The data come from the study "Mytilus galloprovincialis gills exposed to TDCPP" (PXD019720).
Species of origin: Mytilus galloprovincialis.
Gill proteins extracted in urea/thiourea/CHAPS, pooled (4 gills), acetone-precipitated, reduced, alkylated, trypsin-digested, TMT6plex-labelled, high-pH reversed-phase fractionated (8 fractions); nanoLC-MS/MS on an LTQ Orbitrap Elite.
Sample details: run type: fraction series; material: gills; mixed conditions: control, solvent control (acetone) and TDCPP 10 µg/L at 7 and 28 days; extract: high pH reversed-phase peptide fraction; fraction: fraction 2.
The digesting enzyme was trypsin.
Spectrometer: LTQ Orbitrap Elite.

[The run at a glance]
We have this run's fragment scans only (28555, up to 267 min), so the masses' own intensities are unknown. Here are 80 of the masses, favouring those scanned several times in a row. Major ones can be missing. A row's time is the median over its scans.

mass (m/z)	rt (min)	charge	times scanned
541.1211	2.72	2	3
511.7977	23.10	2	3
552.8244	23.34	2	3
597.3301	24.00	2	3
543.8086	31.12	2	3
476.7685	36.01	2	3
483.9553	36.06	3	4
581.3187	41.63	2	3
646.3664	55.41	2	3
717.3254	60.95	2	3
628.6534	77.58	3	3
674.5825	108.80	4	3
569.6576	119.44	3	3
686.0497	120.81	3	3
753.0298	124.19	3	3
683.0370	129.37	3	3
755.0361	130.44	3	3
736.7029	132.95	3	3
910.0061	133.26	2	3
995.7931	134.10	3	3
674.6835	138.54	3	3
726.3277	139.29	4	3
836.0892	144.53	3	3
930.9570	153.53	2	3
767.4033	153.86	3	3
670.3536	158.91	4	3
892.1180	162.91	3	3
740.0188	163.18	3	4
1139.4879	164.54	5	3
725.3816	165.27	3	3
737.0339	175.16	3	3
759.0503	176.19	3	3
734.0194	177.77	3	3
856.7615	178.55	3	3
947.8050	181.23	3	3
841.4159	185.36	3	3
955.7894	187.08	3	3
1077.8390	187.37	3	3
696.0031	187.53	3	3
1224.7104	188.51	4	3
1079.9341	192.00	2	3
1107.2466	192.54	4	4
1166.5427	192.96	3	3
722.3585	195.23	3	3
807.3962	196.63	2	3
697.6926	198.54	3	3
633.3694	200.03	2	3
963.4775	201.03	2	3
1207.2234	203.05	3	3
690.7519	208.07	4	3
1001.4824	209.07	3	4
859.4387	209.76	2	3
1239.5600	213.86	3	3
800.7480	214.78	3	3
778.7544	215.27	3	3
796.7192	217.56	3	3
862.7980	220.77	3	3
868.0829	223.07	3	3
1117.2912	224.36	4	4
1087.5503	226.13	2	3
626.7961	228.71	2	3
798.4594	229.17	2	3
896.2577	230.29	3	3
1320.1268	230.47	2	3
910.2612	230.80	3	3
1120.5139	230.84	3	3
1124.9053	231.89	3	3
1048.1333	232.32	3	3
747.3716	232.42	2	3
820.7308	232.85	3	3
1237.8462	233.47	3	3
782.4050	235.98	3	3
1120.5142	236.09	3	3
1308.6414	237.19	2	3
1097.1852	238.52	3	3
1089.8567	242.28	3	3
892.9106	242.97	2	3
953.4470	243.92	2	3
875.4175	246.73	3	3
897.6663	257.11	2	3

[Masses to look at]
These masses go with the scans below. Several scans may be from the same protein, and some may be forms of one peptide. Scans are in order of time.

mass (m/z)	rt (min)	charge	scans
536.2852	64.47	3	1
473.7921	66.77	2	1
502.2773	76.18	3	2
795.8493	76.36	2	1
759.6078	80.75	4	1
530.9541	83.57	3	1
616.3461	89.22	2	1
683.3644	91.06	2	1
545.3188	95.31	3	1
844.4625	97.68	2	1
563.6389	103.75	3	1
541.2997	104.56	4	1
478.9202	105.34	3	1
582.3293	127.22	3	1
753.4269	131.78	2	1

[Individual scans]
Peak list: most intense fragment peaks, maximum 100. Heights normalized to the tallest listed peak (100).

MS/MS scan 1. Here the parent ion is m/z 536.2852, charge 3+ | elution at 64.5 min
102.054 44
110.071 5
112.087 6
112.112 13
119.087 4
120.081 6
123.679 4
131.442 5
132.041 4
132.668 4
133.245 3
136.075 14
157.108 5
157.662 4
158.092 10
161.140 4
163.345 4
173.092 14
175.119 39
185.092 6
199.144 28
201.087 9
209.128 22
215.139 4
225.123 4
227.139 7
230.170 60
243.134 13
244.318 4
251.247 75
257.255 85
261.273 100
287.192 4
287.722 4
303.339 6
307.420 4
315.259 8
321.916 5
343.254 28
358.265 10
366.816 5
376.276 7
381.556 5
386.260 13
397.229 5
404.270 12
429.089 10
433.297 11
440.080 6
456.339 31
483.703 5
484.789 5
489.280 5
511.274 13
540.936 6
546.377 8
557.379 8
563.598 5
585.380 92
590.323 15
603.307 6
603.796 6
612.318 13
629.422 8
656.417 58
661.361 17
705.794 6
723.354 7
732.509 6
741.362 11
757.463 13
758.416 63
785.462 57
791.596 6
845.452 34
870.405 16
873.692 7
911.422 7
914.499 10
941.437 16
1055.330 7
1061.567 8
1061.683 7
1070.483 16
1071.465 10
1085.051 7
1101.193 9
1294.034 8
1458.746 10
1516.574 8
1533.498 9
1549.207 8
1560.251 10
Candidate peptides: {"(+229.16)-LLEAEETNM(+15.99)RR": "very high, 99%"}
Source protein: Uncharacterized protein (MGAL_10B077567, A0A8B6HIV7)
Assigned peaks: 175.12 [y_1]; 343.25 [b_1]; 456.34 [b_2]; 585.38 [b_3]; 656.42 [b_4]; 785.46 [b_5]; 914.50 [b_6]; 157.11 [y_1-H2O]; 158.09 [y_1-NH3]; 315.26 [a_1]; 557.38 [a_3]; 757.46 [a_5]; 102.05 [immonium E]; 112.09 [immonium R-NH3]; 230.17 [cleaved tag]

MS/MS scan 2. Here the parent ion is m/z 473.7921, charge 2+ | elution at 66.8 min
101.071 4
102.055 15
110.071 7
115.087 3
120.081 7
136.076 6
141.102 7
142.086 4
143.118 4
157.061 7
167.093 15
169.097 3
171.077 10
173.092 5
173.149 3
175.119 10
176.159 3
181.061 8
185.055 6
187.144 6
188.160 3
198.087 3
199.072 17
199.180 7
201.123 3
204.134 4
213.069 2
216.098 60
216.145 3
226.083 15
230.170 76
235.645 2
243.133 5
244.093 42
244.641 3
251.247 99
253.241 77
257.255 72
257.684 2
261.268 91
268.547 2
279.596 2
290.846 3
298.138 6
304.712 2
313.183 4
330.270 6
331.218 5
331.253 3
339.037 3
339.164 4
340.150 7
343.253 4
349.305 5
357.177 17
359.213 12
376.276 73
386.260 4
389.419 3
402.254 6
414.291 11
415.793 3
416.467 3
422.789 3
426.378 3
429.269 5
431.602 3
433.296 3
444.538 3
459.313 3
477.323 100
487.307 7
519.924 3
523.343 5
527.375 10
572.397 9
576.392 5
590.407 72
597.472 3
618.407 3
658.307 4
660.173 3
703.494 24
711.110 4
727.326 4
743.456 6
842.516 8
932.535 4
Candidate peptides: {"(+42.01)-GSGLLTK(+229.16)": "low, 55%"}
Source protein: Endonuclease/exonuclease/phosphatase domain-containing protein (MGAL_10B038111, A0A8B6HLK5), if the peptide is right
Assigned peaks: 376.28 [y_1]; 477.32 [y_2]; 590.41 [y_3]; 703.49 [y_4]; 244.09 [b_3]; 357.18 [b_4]; 459.31 [y_2-H2O]; 572.40 [y_3-H2O]; 226.08 [b_3-H2O]; 339.16 [b_4-H2O]; 216.10 [a_3]; 230.17 [cleaved tag]

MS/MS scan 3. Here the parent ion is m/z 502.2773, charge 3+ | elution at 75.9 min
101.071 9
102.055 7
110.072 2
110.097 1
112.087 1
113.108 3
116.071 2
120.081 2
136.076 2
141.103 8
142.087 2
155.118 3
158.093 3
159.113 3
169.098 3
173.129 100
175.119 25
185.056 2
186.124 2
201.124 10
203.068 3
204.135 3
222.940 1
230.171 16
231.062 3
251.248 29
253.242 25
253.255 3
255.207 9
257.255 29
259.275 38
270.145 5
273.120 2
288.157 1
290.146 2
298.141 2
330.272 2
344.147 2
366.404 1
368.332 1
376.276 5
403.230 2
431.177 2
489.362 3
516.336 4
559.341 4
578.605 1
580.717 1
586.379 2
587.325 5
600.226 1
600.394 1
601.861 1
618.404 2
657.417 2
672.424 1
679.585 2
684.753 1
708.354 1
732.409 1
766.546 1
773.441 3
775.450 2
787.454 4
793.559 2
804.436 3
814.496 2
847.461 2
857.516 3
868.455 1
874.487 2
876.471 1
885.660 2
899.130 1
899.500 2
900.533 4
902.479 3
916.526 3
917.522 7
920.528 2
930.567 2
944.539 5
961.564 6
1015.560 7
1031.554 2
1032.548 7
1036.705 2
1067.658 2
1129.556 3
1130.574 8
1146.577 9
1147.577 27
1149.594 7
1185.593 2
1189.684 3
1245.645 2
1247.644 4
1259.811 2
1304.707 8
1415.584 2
Candidate peptides: {"TVDDLSNK(+229.16)IDR": "very high, 99%"}
Source protein: Uncharacterized protein (MGAL_10B077567, A0A8B6HIV7)
Assigned peaks: 175.12 [y_1]; 290.15 [y_2]; 403.23 [y_3]; 961.56 [y_6]; 1189.68 [y_8]; 1304.71 [y_9]; 201.12 [b_2]; 431.18 [b_4]; 158.09 [y_1-NH3]; 273.12 [y_2-NH3]; 944.54 [y_6-NH3]; 298.14 [b_3-H2O]; 173.13 [a_2]; 288.16 [a_3]; 344.15 [internal DDL]; 559.34 [internal SNK(+229.16)]; 586.38 [internal K(+229.16)ID]; 672.42 [internal LSNK(+229.16)]; 112.09 [immonium R-NH3]; 230.17 [cleaved tag]

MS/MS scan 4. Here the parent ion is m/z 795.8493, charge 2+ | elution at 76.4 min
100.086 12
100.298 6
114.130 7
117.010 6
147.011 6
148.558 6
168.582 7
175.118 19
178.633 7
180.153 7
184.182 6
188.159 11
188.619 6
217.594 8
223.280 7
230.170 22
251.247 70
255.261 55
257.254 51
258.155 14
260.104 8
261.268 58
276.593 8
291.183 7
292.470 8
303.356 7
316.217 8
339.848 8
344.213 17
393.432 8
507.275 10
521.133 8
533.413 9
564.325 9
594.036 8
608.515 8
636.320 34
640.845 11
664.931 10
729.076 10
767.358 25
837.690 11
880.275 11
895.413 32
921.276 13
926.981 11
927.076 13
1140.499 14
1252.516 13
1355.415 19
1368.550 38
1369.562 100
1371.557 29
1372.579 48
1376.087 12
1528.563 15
Candidate peptides: {"(+229.16)-NYEMQMNEM(+15.99)R": "high, 95%"}
Source protein: Uncharacterized protein (MGAL_10B077567, A0A8B6HIV7)
Assigned peaks: 175.12 [y_1]; 344.21 [b_1]; 507.28 [b_2]; 636.32 [b_3]; 767.36 [b_4]; 895.41 [b_5]; 1140.50 [b_7]; 258.16 [y_2-CH4SO]; 1252.52 [b_8-NH3]; 316.22 [a_1]; 230.17 [cleaved tag]

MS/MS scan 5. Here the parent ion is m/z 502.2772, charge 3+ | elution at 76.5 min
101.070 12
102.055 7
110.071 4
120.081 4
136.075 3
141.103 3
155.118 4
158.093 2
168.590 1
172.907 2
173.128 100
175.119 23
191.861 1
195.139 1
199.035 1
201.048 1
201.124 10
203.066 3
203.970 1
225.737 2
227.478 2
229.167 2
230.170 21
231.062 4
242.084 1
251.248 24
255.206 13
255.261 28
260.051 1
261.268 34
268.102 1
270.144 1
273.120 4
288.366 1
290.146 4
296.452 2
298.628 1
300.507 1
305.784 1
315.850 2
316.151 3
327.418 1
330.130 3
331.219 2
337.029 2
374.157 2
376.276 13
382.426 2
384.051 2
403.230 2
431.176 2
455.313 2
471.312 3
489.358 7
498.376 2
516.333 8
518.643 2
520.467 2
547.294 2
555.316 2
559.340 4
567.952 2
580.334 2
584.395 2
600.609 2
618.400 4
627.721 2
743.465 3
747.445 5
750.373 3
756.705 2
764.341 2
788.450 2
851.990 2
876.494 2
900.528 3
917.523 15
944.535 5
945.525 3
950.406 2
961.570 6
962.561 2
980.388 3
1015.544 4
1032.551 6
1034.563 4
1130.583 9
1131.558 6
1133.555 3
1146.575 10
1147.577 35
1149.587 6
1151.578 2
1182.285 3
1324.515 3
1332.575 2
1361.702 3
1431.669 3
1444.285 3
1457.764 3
Same precursor as scan 3. The peaks in common include that scan's b_2, b_4, y_1, y_2, y_3 and y_6.
Candidate peptides: {"TVDDLSNK(+229.16)IDR": "high, 90%"}
Source protein: Uncharacterized protein (MGAL_10B077567, A0A8B6HIV7)
Assigned peaks: 175.12 [y_1]; 290.15 [y_2]; 403.23 [y_3]; 961.57 [y_6]; 201.12 [b_2]; 316.15 [b_3]; 431.18 [b_4]; 158.09 [y_1-NH3]; 273.12 [y_2-NH3]; 743.47 [y_4-NH3]; 944.54 [y_6-NH3]; 173.13 [a_2]; 330.13 [internal VDD]; 559.34 [internal SNK(+229.16)]; 230.17 [cleaved tag]

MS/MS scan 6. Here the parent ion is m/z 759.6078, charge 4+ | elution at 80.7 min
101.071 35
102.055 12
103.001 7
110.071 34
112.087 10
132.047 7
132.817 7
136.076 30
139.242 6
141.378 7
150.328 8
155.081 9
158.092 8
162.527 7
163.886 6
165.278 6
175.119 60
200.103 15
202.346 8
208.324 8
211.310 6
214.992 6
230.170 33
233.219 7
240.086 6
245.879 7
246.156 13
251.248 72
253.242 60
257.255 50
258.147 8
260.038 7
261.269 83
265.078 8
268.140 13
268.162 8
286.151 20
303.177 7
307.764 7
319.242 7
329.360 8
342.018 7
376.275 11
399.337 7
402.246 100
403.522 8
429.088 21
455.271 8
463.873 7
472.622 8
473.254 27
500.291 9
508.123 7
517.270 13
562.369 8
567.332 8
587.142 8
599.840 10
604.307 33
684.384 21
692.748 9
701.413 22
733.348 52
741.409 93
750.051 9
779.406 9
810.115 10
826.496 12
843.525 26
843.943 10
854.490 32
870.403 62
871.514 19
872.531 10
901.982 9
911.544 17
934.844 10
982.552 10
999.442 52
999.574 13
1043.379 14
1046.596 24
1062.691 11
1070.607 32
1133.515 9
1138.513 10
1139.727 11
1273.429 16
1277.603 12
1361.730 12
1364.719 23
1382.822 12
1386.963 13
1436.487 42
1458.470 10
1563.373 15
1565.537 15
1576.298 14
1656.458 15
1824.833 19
Candidate peptides: {"(+229.16)-SRLDGLQAQYDDEC(+57.02)REHESDVQR": "very high, 99%"}
Source protein: Uncharacterized protein (MGAL_10B077567, A0A8B6HIV7)
Assigned peaks: 175.12 [y_1]; 303.18 [y_2]; 402.25 [y_3]; 517.27 [y_4]; 604.31 [y_5]; 733.35 [y_6]; 870.40 [y_7]; 999.44 [y_8]; 701.41 [b_4]; 871.51 [b_6]; 999.57 [b_7]; 500.29 [b_7 2+]; 1070.61 [b_8]; 599.84 [b_9 2+]; 1361.73 [b_10]; 158.09 [y_1-NH3]; 286.15 [y_2-NH3]; 1138.51 [y_9-NH3]; 684.38 [b_4-NH3]; 741.41 [b_5-NH3]; 854.49 [b_6-NH3]; 982.55 [b_7-NH3]; 843.53 [a_6]; 200.10 [internal QA]; 101.07 [immonium Q]; 102.06 [immonium E]; 110.07 [immonium H]; 112.09 [immonium R-NH3]; 136.08 [immonium Y]; 230.17 [cleaved tag]

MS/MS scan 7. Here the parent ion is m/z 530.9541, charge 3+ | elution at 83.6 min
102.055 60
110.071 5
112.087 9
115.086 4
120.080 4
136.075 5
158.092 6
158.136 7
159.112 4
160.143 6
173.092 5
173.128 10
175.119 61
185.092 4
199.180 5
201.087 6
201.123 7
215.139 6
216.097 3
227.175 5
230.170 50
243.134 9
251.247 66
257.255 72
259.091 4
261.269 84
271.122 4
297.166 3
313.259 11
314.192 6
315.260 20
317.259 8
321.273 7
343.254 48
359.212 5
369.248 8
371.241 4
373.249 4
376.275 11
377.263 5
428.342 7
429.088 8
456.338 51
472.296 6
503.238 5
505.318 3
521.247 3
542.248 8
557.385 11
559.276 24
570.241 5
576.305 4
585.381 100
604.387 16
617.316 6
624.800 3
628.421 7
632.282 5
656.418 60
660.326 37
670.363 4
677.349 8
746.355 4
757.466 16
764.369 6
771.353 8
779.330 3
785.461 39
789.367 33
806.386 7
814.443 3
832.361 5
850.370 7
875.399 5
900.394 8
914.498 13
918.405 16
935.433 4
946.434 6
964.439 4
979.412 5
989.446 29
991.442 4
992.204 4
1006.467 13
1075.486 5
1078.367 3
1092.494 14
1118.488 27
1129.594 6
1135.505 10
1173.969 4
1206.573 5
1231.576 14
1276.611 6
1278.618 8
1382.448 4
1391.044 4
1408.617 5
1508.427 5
Against scan 1, the neutral mass is about 15.99 Da lighter. Shared peaks include that scan's b_1, b_2, b_3, b_4, b_5, b_6 and y_1.
Candidate peptides: {"(+229.16)-LLEAEETNMRR": "very high, 99%"}
Source protein: Uncharacterized protein (MGAL_10B077567, A0A8B6HIV7)
Assigned peaks: 175.12 [y_1]; 576.31 [y_4]; 677.35 [y_5]; 806.39 [y_6]; 935.43 [y_7]; 1006.47 [y_8]; 1135.51 [y_9]; 624.80 [y_10 2+]; 343.25 [b_1]; 456.34 [b_2]; 585.38 [b_3]; 656.42 [b_4]; 785.46 [b_5]; 914.50 [b_6]; 1129.59 [b_8]; 158.09 [y_1-NH3]; 314.19 [y_2-NH3]; 559.28 [y_4-NH3]; 660.33 [y_5-NH3]; 789.37 [y_6-NH3]; 918.41 [y_7-NH3]; 989.45 [y_8-NH3]; 1118.49 [y_9-NH3]; 1231.58 [y_10-NH3]; 315.26 [a_1]; 428.34 [a_2]; 557.39 [a_3]; 628.42 [a_4]; 757.47 [a_5]; 173.09 [internal EA-CO]; 201.09 [internal EA]; 215.14 [internal LE-CO]; 216.10 [internal TN]; 243.13 [internal LE]; 259.09 [internal EE]; 503.24 [internal TNMR]; 102.06 [immonium E]; 112.09 [immonium R-NH3]; 230.17 [cleaved tag]

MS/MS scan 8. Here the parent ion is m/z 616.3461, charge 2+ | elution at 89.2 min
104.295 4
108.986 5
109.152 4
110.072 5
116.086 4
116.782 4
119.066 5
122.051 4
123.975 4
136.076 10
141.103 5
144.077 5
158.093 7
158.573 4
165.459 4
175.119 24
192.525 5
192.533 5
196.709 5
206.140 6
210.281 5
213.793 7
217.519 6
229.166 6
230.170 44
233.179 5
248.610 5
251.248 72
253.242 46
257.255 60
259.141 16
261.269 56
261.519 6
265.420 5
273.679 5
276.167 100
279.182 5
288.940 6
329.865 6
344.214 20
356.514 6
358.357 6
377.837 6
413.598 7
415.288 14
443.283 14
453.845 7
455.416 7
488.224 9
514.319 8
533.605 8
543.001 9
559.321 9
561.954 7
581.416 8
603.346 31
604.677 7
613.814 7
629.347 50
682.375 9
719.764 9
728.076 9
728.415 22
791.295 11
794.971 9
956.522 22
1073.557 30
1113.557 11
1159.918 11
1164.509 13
Candidate peptides: {"(+229.16)-NVAN(+0.98)VLDTR": "very high, 99%"}
Source protein: Uncharacterized protein (MGAL_10B077567, A0A8B6HIV7)
Assigned peaks: 175.12 [y_1]; 276.17 [y_2]; 603.35 [y_5]; 344.21 [b_1]; 443.28 [b_2]; 514.32 [b_3]; 629.35 [b_4]; 728.42 [b_5]; 956.52 [b_7]; 158.09 [y_1-NH3]; 259.14 [y_2-NH3]; 415.29 [a_2]; 230.17 [cleaved tag]

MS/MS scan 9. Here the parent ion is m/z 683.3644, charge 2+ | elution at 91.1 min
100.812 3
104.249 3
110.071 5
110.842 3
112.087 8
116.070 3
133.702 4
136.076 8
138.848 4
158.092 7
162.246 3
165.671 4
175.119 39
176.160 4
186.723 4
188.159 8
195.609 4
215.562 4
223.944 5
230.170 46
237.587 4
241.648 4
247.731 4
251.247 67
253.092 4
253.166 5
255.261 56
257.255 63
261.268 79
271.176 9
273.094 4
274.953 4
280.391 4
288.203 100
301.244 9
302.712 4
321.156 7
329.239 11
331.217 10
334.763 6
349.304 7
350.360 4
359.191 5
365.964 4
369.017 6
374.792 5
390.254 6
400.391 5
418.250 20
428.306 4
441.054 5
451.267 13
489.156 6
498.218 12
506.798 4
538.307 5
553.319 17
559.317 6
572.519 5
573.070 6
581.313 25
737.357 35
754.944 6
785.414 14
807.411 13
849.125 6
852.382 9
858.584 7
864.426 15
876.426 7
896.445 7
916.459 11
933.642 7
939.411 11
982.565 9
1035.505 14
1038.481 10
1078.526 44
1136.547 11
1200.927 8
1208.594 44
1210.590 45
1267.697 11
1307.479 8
Candidate peptides: {"(+229.16)-TSYPEGVDIR": "very high, 99%"}
Source protein: Lysophospholipase III (MGAL_10B048861, A0A8B6FFE2)
Assigned peaks: 175.12 [y_1]; 288.20 [y_2]; 559.32 [y_5]; 785.41 [y_7]; 1035.51 [y_9]; 331.22 [b_1]; 418.25 [b_2]; 581.31 [b_3]; 807.41 [b_5]; 864.43 [b_6]; 1078.53 [b_8]; 158.09 [y_1-NH3]; 271.18 [y_2-NH3]; 390.25 [a_2]; 553.32 [a_3]; 498.22 [internal PEGVD]; 112.09 [immonium R-NH3]; 136.08 [immonium Y]; 230.17 [cleaved tag]

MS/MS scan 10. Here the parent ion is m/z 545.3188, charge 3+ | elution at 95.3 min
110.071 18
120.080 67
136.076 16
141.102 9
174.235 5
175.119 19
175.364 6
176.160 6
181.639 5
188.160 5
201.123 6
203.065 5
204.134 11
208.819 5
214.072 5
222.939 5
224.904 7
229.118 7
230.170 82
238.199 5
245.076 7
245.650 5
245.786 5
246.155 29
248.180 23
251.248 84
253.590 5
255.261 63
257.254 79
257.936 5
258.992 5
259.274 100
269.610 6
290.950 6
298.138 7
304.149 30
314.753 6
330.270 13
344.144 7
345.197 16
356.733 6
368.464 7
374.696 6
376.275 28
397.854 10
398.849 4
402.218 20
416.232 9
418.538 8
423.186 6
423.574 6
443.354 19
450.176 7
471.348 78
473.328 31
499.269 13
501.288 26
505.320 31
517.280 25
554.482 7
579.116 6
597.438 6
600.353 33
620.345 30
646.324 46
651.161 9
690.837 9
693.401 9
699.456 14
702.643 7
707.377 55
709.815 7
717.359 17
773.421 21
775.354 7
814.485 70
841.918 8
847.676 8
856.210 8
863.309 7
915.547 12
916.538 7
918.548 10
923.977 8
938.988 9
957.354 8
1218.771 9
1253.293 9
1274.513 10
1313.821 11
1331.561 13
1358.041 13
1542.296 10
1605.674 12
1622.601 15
Candidate peptides: {"K(+229.16)IIDDLSDEK(+229.16)": "high, 95%"}
Source protein: Uncharacterized protein (MGAL_10B077567, A0A8B6HIV7)
Assigned peaks: 376.28 [y_1]; 505.32 [y_2]; 620.35 [y_3]; 707.38 [y_4]; 471.35 [b_2]; 699.46 [b_4]; 814.49 [b_5]; 402.22 [y_5-NH3 2+]; 330.27 [a_1]; 443.35 [a_2]; 344.14 [internal IDD]; 230.17 [cleaved tag]

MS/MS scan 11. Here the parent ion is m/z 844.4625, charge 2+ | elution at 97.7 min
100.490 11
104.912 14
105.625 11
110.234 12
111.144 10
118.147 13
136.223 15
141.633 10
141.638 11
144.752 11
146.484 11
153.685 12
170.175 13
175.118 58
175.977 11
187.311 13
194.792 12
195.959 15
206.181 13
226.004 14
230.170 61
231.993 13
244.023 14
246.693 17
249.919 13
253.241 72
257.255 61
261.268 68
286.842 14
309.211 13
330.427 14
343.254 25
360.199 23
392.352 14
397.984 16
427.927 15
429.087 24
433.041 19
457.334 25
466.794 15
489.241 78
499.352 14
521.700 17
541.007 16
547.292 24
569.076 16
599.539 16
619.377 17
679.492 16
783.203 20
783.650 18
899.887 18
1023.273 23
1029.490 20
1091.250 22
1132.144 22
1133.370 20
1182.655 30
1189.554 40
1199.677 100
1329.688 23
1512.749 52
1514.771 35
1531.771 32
Candidate peptides: {"(+229.16)-LRIETLEDENAR": "high, 90%"}
Source protein: Uncharacterized protein (MGAL_10B077567, A0A8B6HIV7)
Assigned peaks: 175.12 [y_1]; 360.20 [y_3]; 489.24 [y_4]; 1189.55 [y_10]; 343.25 [b_1]; 499.35 [b_2]; 1199.68 [b_8]; 1182.66 [b_8-NH3]; 230.17 [cleaved tag]

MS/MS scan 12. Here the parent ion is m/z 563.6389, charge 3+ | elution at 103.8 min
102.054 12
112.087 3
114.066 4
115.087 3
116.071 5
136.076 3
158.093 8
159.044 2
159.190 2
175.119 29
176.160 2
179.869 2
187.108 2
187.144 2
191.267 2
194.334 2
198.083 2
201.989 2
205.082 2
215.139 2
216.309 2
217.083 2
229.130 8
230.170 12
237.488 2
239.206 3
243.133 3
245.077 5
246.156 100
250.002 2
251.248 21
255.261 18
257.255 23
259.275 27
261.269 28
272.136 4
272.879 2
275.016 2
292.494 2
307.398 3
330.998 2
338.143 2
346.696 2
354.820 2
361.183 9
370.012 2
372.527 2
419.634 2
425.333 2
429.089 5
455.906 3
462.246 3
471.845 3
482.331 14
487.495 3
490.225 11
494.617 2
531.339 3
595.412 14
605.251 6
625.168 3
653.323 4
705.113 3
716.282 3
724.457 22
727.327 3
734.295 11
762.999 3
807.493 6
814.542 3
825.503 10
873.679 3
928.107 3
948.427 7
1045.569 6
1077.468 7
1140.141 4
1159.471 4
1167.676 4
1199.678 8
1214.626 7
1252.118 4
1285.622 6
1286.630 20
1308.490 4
Relative to scan 11, this peptide measures about 0.98 Da heavier. The peaks in common include scan 11's b_8 and y_1. Shifted by that mass: scan 11's y_3 to 361.18, y_4 to 490.23.
Candidate peptides: {"(+229.16)-LRIETLEDEN(+0.98)AR": "very high, 99%"}
Source protein: Uncharacterized protein (MGAL_10B077567, A0A8B6HIV7)
Assigned peaks: 175.12 [y_1]; 246.16 [y_2]; 361.18 [y_3]; 490.23 [y_4]; 605.25 [y_5]; 734.30 [y_6]; 948.43 [y_8]; 1077.47 [y_9]; 1199.68 [b_8]; 158.09 [y_1-NH3]; 229.13 [y_2-NH3]; 716.28 [y_6-H2O]; 482.33 [b_2-NH3]; 595.41 [b_3-NH3]; 724.46 [b_4-NH3]; 825.50 [b_5-NH3]; 187.14 [internal TL-CO]; 215.14 [internal TL]; 217.08 [internal ED-CO]; 243.13 [internal IE]; 245.08 [internal ED]; 102.05 [immonium E]; 112.09 [immonium R-NH3]; 230.17 [cleaved tag]

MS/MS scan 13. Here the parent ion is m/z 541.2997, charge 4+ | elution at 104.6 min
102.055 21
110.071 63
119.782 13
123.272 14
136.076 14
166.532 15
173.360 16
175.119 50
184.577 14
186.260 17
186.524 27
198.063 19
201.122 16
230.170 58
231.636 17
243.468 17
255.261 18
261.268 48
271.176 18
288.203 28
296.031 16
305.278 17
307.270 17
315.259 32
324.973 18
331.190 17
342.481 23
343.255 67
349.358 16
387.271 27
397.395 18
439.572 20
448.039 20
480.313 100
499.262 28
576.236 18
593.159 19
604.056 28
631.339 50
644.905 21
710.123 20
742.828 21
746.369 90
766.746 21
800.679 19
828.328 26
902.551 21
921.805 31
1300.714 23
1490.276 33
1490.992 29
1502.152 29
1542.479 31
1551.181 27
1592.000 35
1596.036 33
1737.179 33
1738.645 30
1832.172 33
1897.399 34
Candidate peptides: {"(+229.16)-IHIINRDEPVDDEVLR": "high, 90%"}
Source protein: PLAT domain-containing protein (MGAL_10B034120, A0A8B6ER29)
Assigned peaks: 175.12 [y_1]; 288.20 [y_2]; 387.27 [y_3]; 631.34 [y_5]; 746.37 [y_6]; 343.26 [b_1]; 480.31 [b_2]; 271.18 [y_2-NH3]; 1300.71 [b_9-NH3]; 315.26 [a_1]; 499.26 [internal INRD]; 102.06 [immonium E]; 110.07 [immonium H]; 230.17 [cleaved tag]

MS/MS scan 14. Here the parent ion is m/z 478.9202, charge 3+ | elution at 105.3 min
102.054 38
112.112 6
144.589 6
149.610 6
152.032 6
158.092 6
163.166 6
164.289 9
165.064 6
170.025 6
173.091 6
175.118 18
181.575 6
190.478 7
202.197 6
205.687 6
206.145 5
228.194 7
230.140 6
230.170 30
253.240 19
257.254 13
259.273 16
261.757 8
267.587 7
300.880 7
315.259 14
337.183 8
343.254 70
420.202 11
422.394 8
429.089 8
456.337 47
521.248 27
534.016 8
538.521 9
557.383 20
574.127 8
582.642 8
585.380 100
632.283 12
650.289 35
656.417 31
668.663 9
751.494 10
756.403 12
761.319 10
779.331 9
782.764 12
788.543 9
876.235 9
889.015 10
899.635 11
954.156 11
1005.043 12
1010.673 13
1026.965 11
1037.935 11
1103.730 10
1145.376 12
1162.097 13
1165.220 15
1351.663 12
Compared with scan 7, this peptide measures about 156.10 Da lighter. Shared peaks include scan 7's b_1, b_2, b_3, b_4 and y_1. Moved by the same mass: that scan's y_4 to 420.20 (y_3 here), y_5 to 521.25 (y_4 here), y_6 to 650.29 (y_5 here), y_7 to 779.33 (y_6 here).
Candidate peptides: {"(+229.16)-LLEAEETNMR": "very high, 99%"}
Source protein: Uncharacterized protein (MGAL_10B077567, A0A8B6HIV7)
Assigned peaks: 175.12 [y_1]; 420.20 [y_3]; 521.25 [y_4]; 650.29 [y_5]; 779.33 [y_6]; 343.25 [b_1]; 456.34 [b_2]; 585.38 [b_3]; 656.42 [b_4]; 158.09 [y_1-NH3]; 632.28 [y_5-H2O]; 761.32 [y_6-H2O]; 315.26 [a_1]; 557.38 [a_3]; 102.05 [immonium E]; 230.17 [cleaved tag]

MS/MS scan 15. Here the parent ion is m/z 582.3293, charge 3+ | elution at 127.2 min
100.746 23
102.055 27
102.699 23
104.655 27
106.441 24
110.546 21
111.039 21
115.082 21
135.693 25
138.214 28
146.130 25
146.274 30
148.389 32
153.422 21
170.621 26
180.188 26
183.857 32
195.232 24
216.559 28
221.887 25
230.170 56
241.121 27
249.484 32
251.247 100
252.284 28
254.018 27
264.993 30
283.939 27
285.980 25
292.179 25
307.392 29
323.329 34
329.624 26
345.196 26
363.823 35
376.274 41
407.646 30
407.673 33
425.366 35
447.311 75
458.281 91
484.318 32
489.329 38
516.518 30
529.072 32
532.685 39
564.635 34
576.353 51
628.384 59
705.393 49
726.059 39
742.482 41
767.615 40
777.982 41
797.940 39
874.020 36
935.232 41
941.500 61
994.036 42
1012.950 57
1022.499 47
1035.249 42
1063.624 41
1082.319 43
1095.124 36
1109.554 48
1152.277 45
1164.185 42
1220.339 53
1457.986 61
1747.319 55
Candidate peptides: {"(+229.16)-DLIGPTDVEEAK(+229.16)": "very high, 99%"}
Source protein: Thioredoxin domain-containing protein 3 (MGAL_10B055723, A0A8B6CK30)
Assigned peaks: 376.27 [y_1]; 447.31 [y_2]; 576.35 [y_3]; 705.39 [y_4]; 345.20 [b_1]; 458.28 [b_2]; 628.38 [b_4]; 102.06 [immonium E]; 230.17 [cleaved tag]

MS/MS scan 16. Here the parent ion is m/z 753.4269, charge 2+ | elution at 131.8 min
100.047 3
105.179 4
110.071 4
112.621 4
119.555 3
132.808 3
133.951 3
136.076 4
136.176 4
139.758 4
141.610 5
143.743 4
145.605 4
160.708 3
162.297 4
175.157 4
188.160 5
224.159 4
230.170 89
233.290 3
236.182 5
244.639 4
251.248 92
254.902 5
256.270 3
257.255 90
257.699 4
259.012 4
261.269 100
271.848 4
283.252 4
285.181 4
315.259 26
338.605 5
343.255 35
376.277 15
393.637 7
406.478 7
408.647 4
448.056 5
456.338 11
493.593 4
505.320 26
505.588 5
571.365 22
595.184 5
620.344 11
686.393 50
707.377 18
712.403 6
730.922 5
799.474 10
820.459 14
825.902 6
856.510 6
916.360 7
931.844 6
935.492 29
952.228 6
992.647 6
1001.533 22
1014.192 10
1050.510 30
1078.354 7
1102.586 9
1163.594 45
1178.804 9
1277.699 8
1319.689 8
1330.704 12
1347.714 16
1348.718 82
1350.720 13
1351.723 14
Relative to scan 10, this peptide measures about 128.10 Da lighter. The peaks in common include that scan's y_1, y_2, y_3 and y_4. Shifted by that mass: that scan's b_2 to 343.26 (b_1 here), b_4 to 571.37 (b_3 here), b_5 to 686.39 (b_4 here).
Candidate peptides: {"(+229.16)-IIDDLSDEK(+229.16)": "very high, 99%"}
Source protein: Uncharacterized protein (MGAL_10B077567, A0A8B6HIV7)
Assigned peaks: 376.28 [y_1]; 505.32 [y_2]; 620.34 [y_3]; 707.38 [y_4]; 820.46 [y_5]; 935.49 [y_6]; 1050.51 [y_7]; 1163.59 [y_8]; 343.26 [b_1]; 456.34 [b_2]; 571.37 [b_3]; 686.39 [b_4]; 799.47 [b_5]; 1001.53 [b_7]; 315.26 [a_1]; 230.17 [cleaved tag]

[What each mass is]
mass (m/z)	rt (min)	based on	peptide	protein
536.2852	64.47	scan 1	(+229.16)-LLEAEETNM(+15.99)RR	Uncharacterized protein (A0A8B6HIV7)
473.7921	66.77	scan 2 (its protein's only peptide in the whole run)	(+42.01)-GSGLLTK(+229.16) (uncertain)	Endonuclease/exonuclease/phosphatase domain-containing protein (A0A8B6HLK5), if the peptide is right (rests on one peptide)
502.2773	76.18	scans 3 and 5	TVDDLSNK(+229.16)IDR	Uncharacterized protein (A0A8B6HIV7)
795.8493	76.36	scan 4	(+229.16)-NYEMQMNEM(+15.99)R	Uncharacterized protein (A0A8B6HIV7)
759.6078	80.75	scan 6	(+229.16)-SRLDGLQAQYDDEC(+57.02)REHESDVQR	Uncharacterized protein (A0A8B6HIV7)
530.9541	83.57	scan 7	(+229.16)-LLEAEETNMRR	Uncharacterized protein (A0A8B6HIV7)
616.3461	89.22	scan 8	(+229.16)-NVAN(+0.98)VLDTR	Uncharacterized protein (A0A8B6HIV7)
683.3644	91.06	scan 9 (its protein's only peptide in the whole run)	(+229.16)-TSYPEGVDIR	Lysophospholipase III (A0A8B6FFE2) (rests on one peptide)
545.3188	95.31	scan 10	K(+229.16)IIDDLSDEK(+229.16)	Uncharacterized protein (A0A8B6HIV7)
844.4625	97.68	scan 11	(+229.16)-LRIETLEDENAR	Uncharacterized protein (A0A8B6HIV7)
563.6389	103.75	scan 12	(+229.16)-LRIETLEDEN(+0.98)AR	Uncharacterized protein (A0A8B6HIV7)
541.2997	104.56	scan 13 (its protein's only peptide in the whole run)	(+229.16)-IHIINRDEPVDDEVLR	PLAT domain-containing protein (A0A8B6ER29) (rests on one peptide)
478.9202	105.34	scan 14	(+229.16)-LLEAEETNMR	Uncharacterized protein (A0A8B6HIV7)
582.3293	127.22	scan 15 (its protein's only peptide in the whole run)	(+229.16)-DLIGPTDVEEAK(+229.16)	Thioredoxin domain-containing protein 3 (A0A8B6CK30) (rests on one peptide)
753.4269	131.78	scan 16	(+229.16)-IIDDLSDEK(+229.16)	Uncharacterized protein (A0A8B6HIV7)

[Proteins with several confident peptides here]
- Scans 1, 3, 4, 5, 6, 7, 8, 10, 11, 12, 14 and 16: 9 peptides of Uncharacterized protein (MGAL_10B077567, A0A8B6HIV7). These scans cover residues 70-78, 140-149, 176-186, 203-214, 313-322, 365-387 and 426-436 of its 590 residues.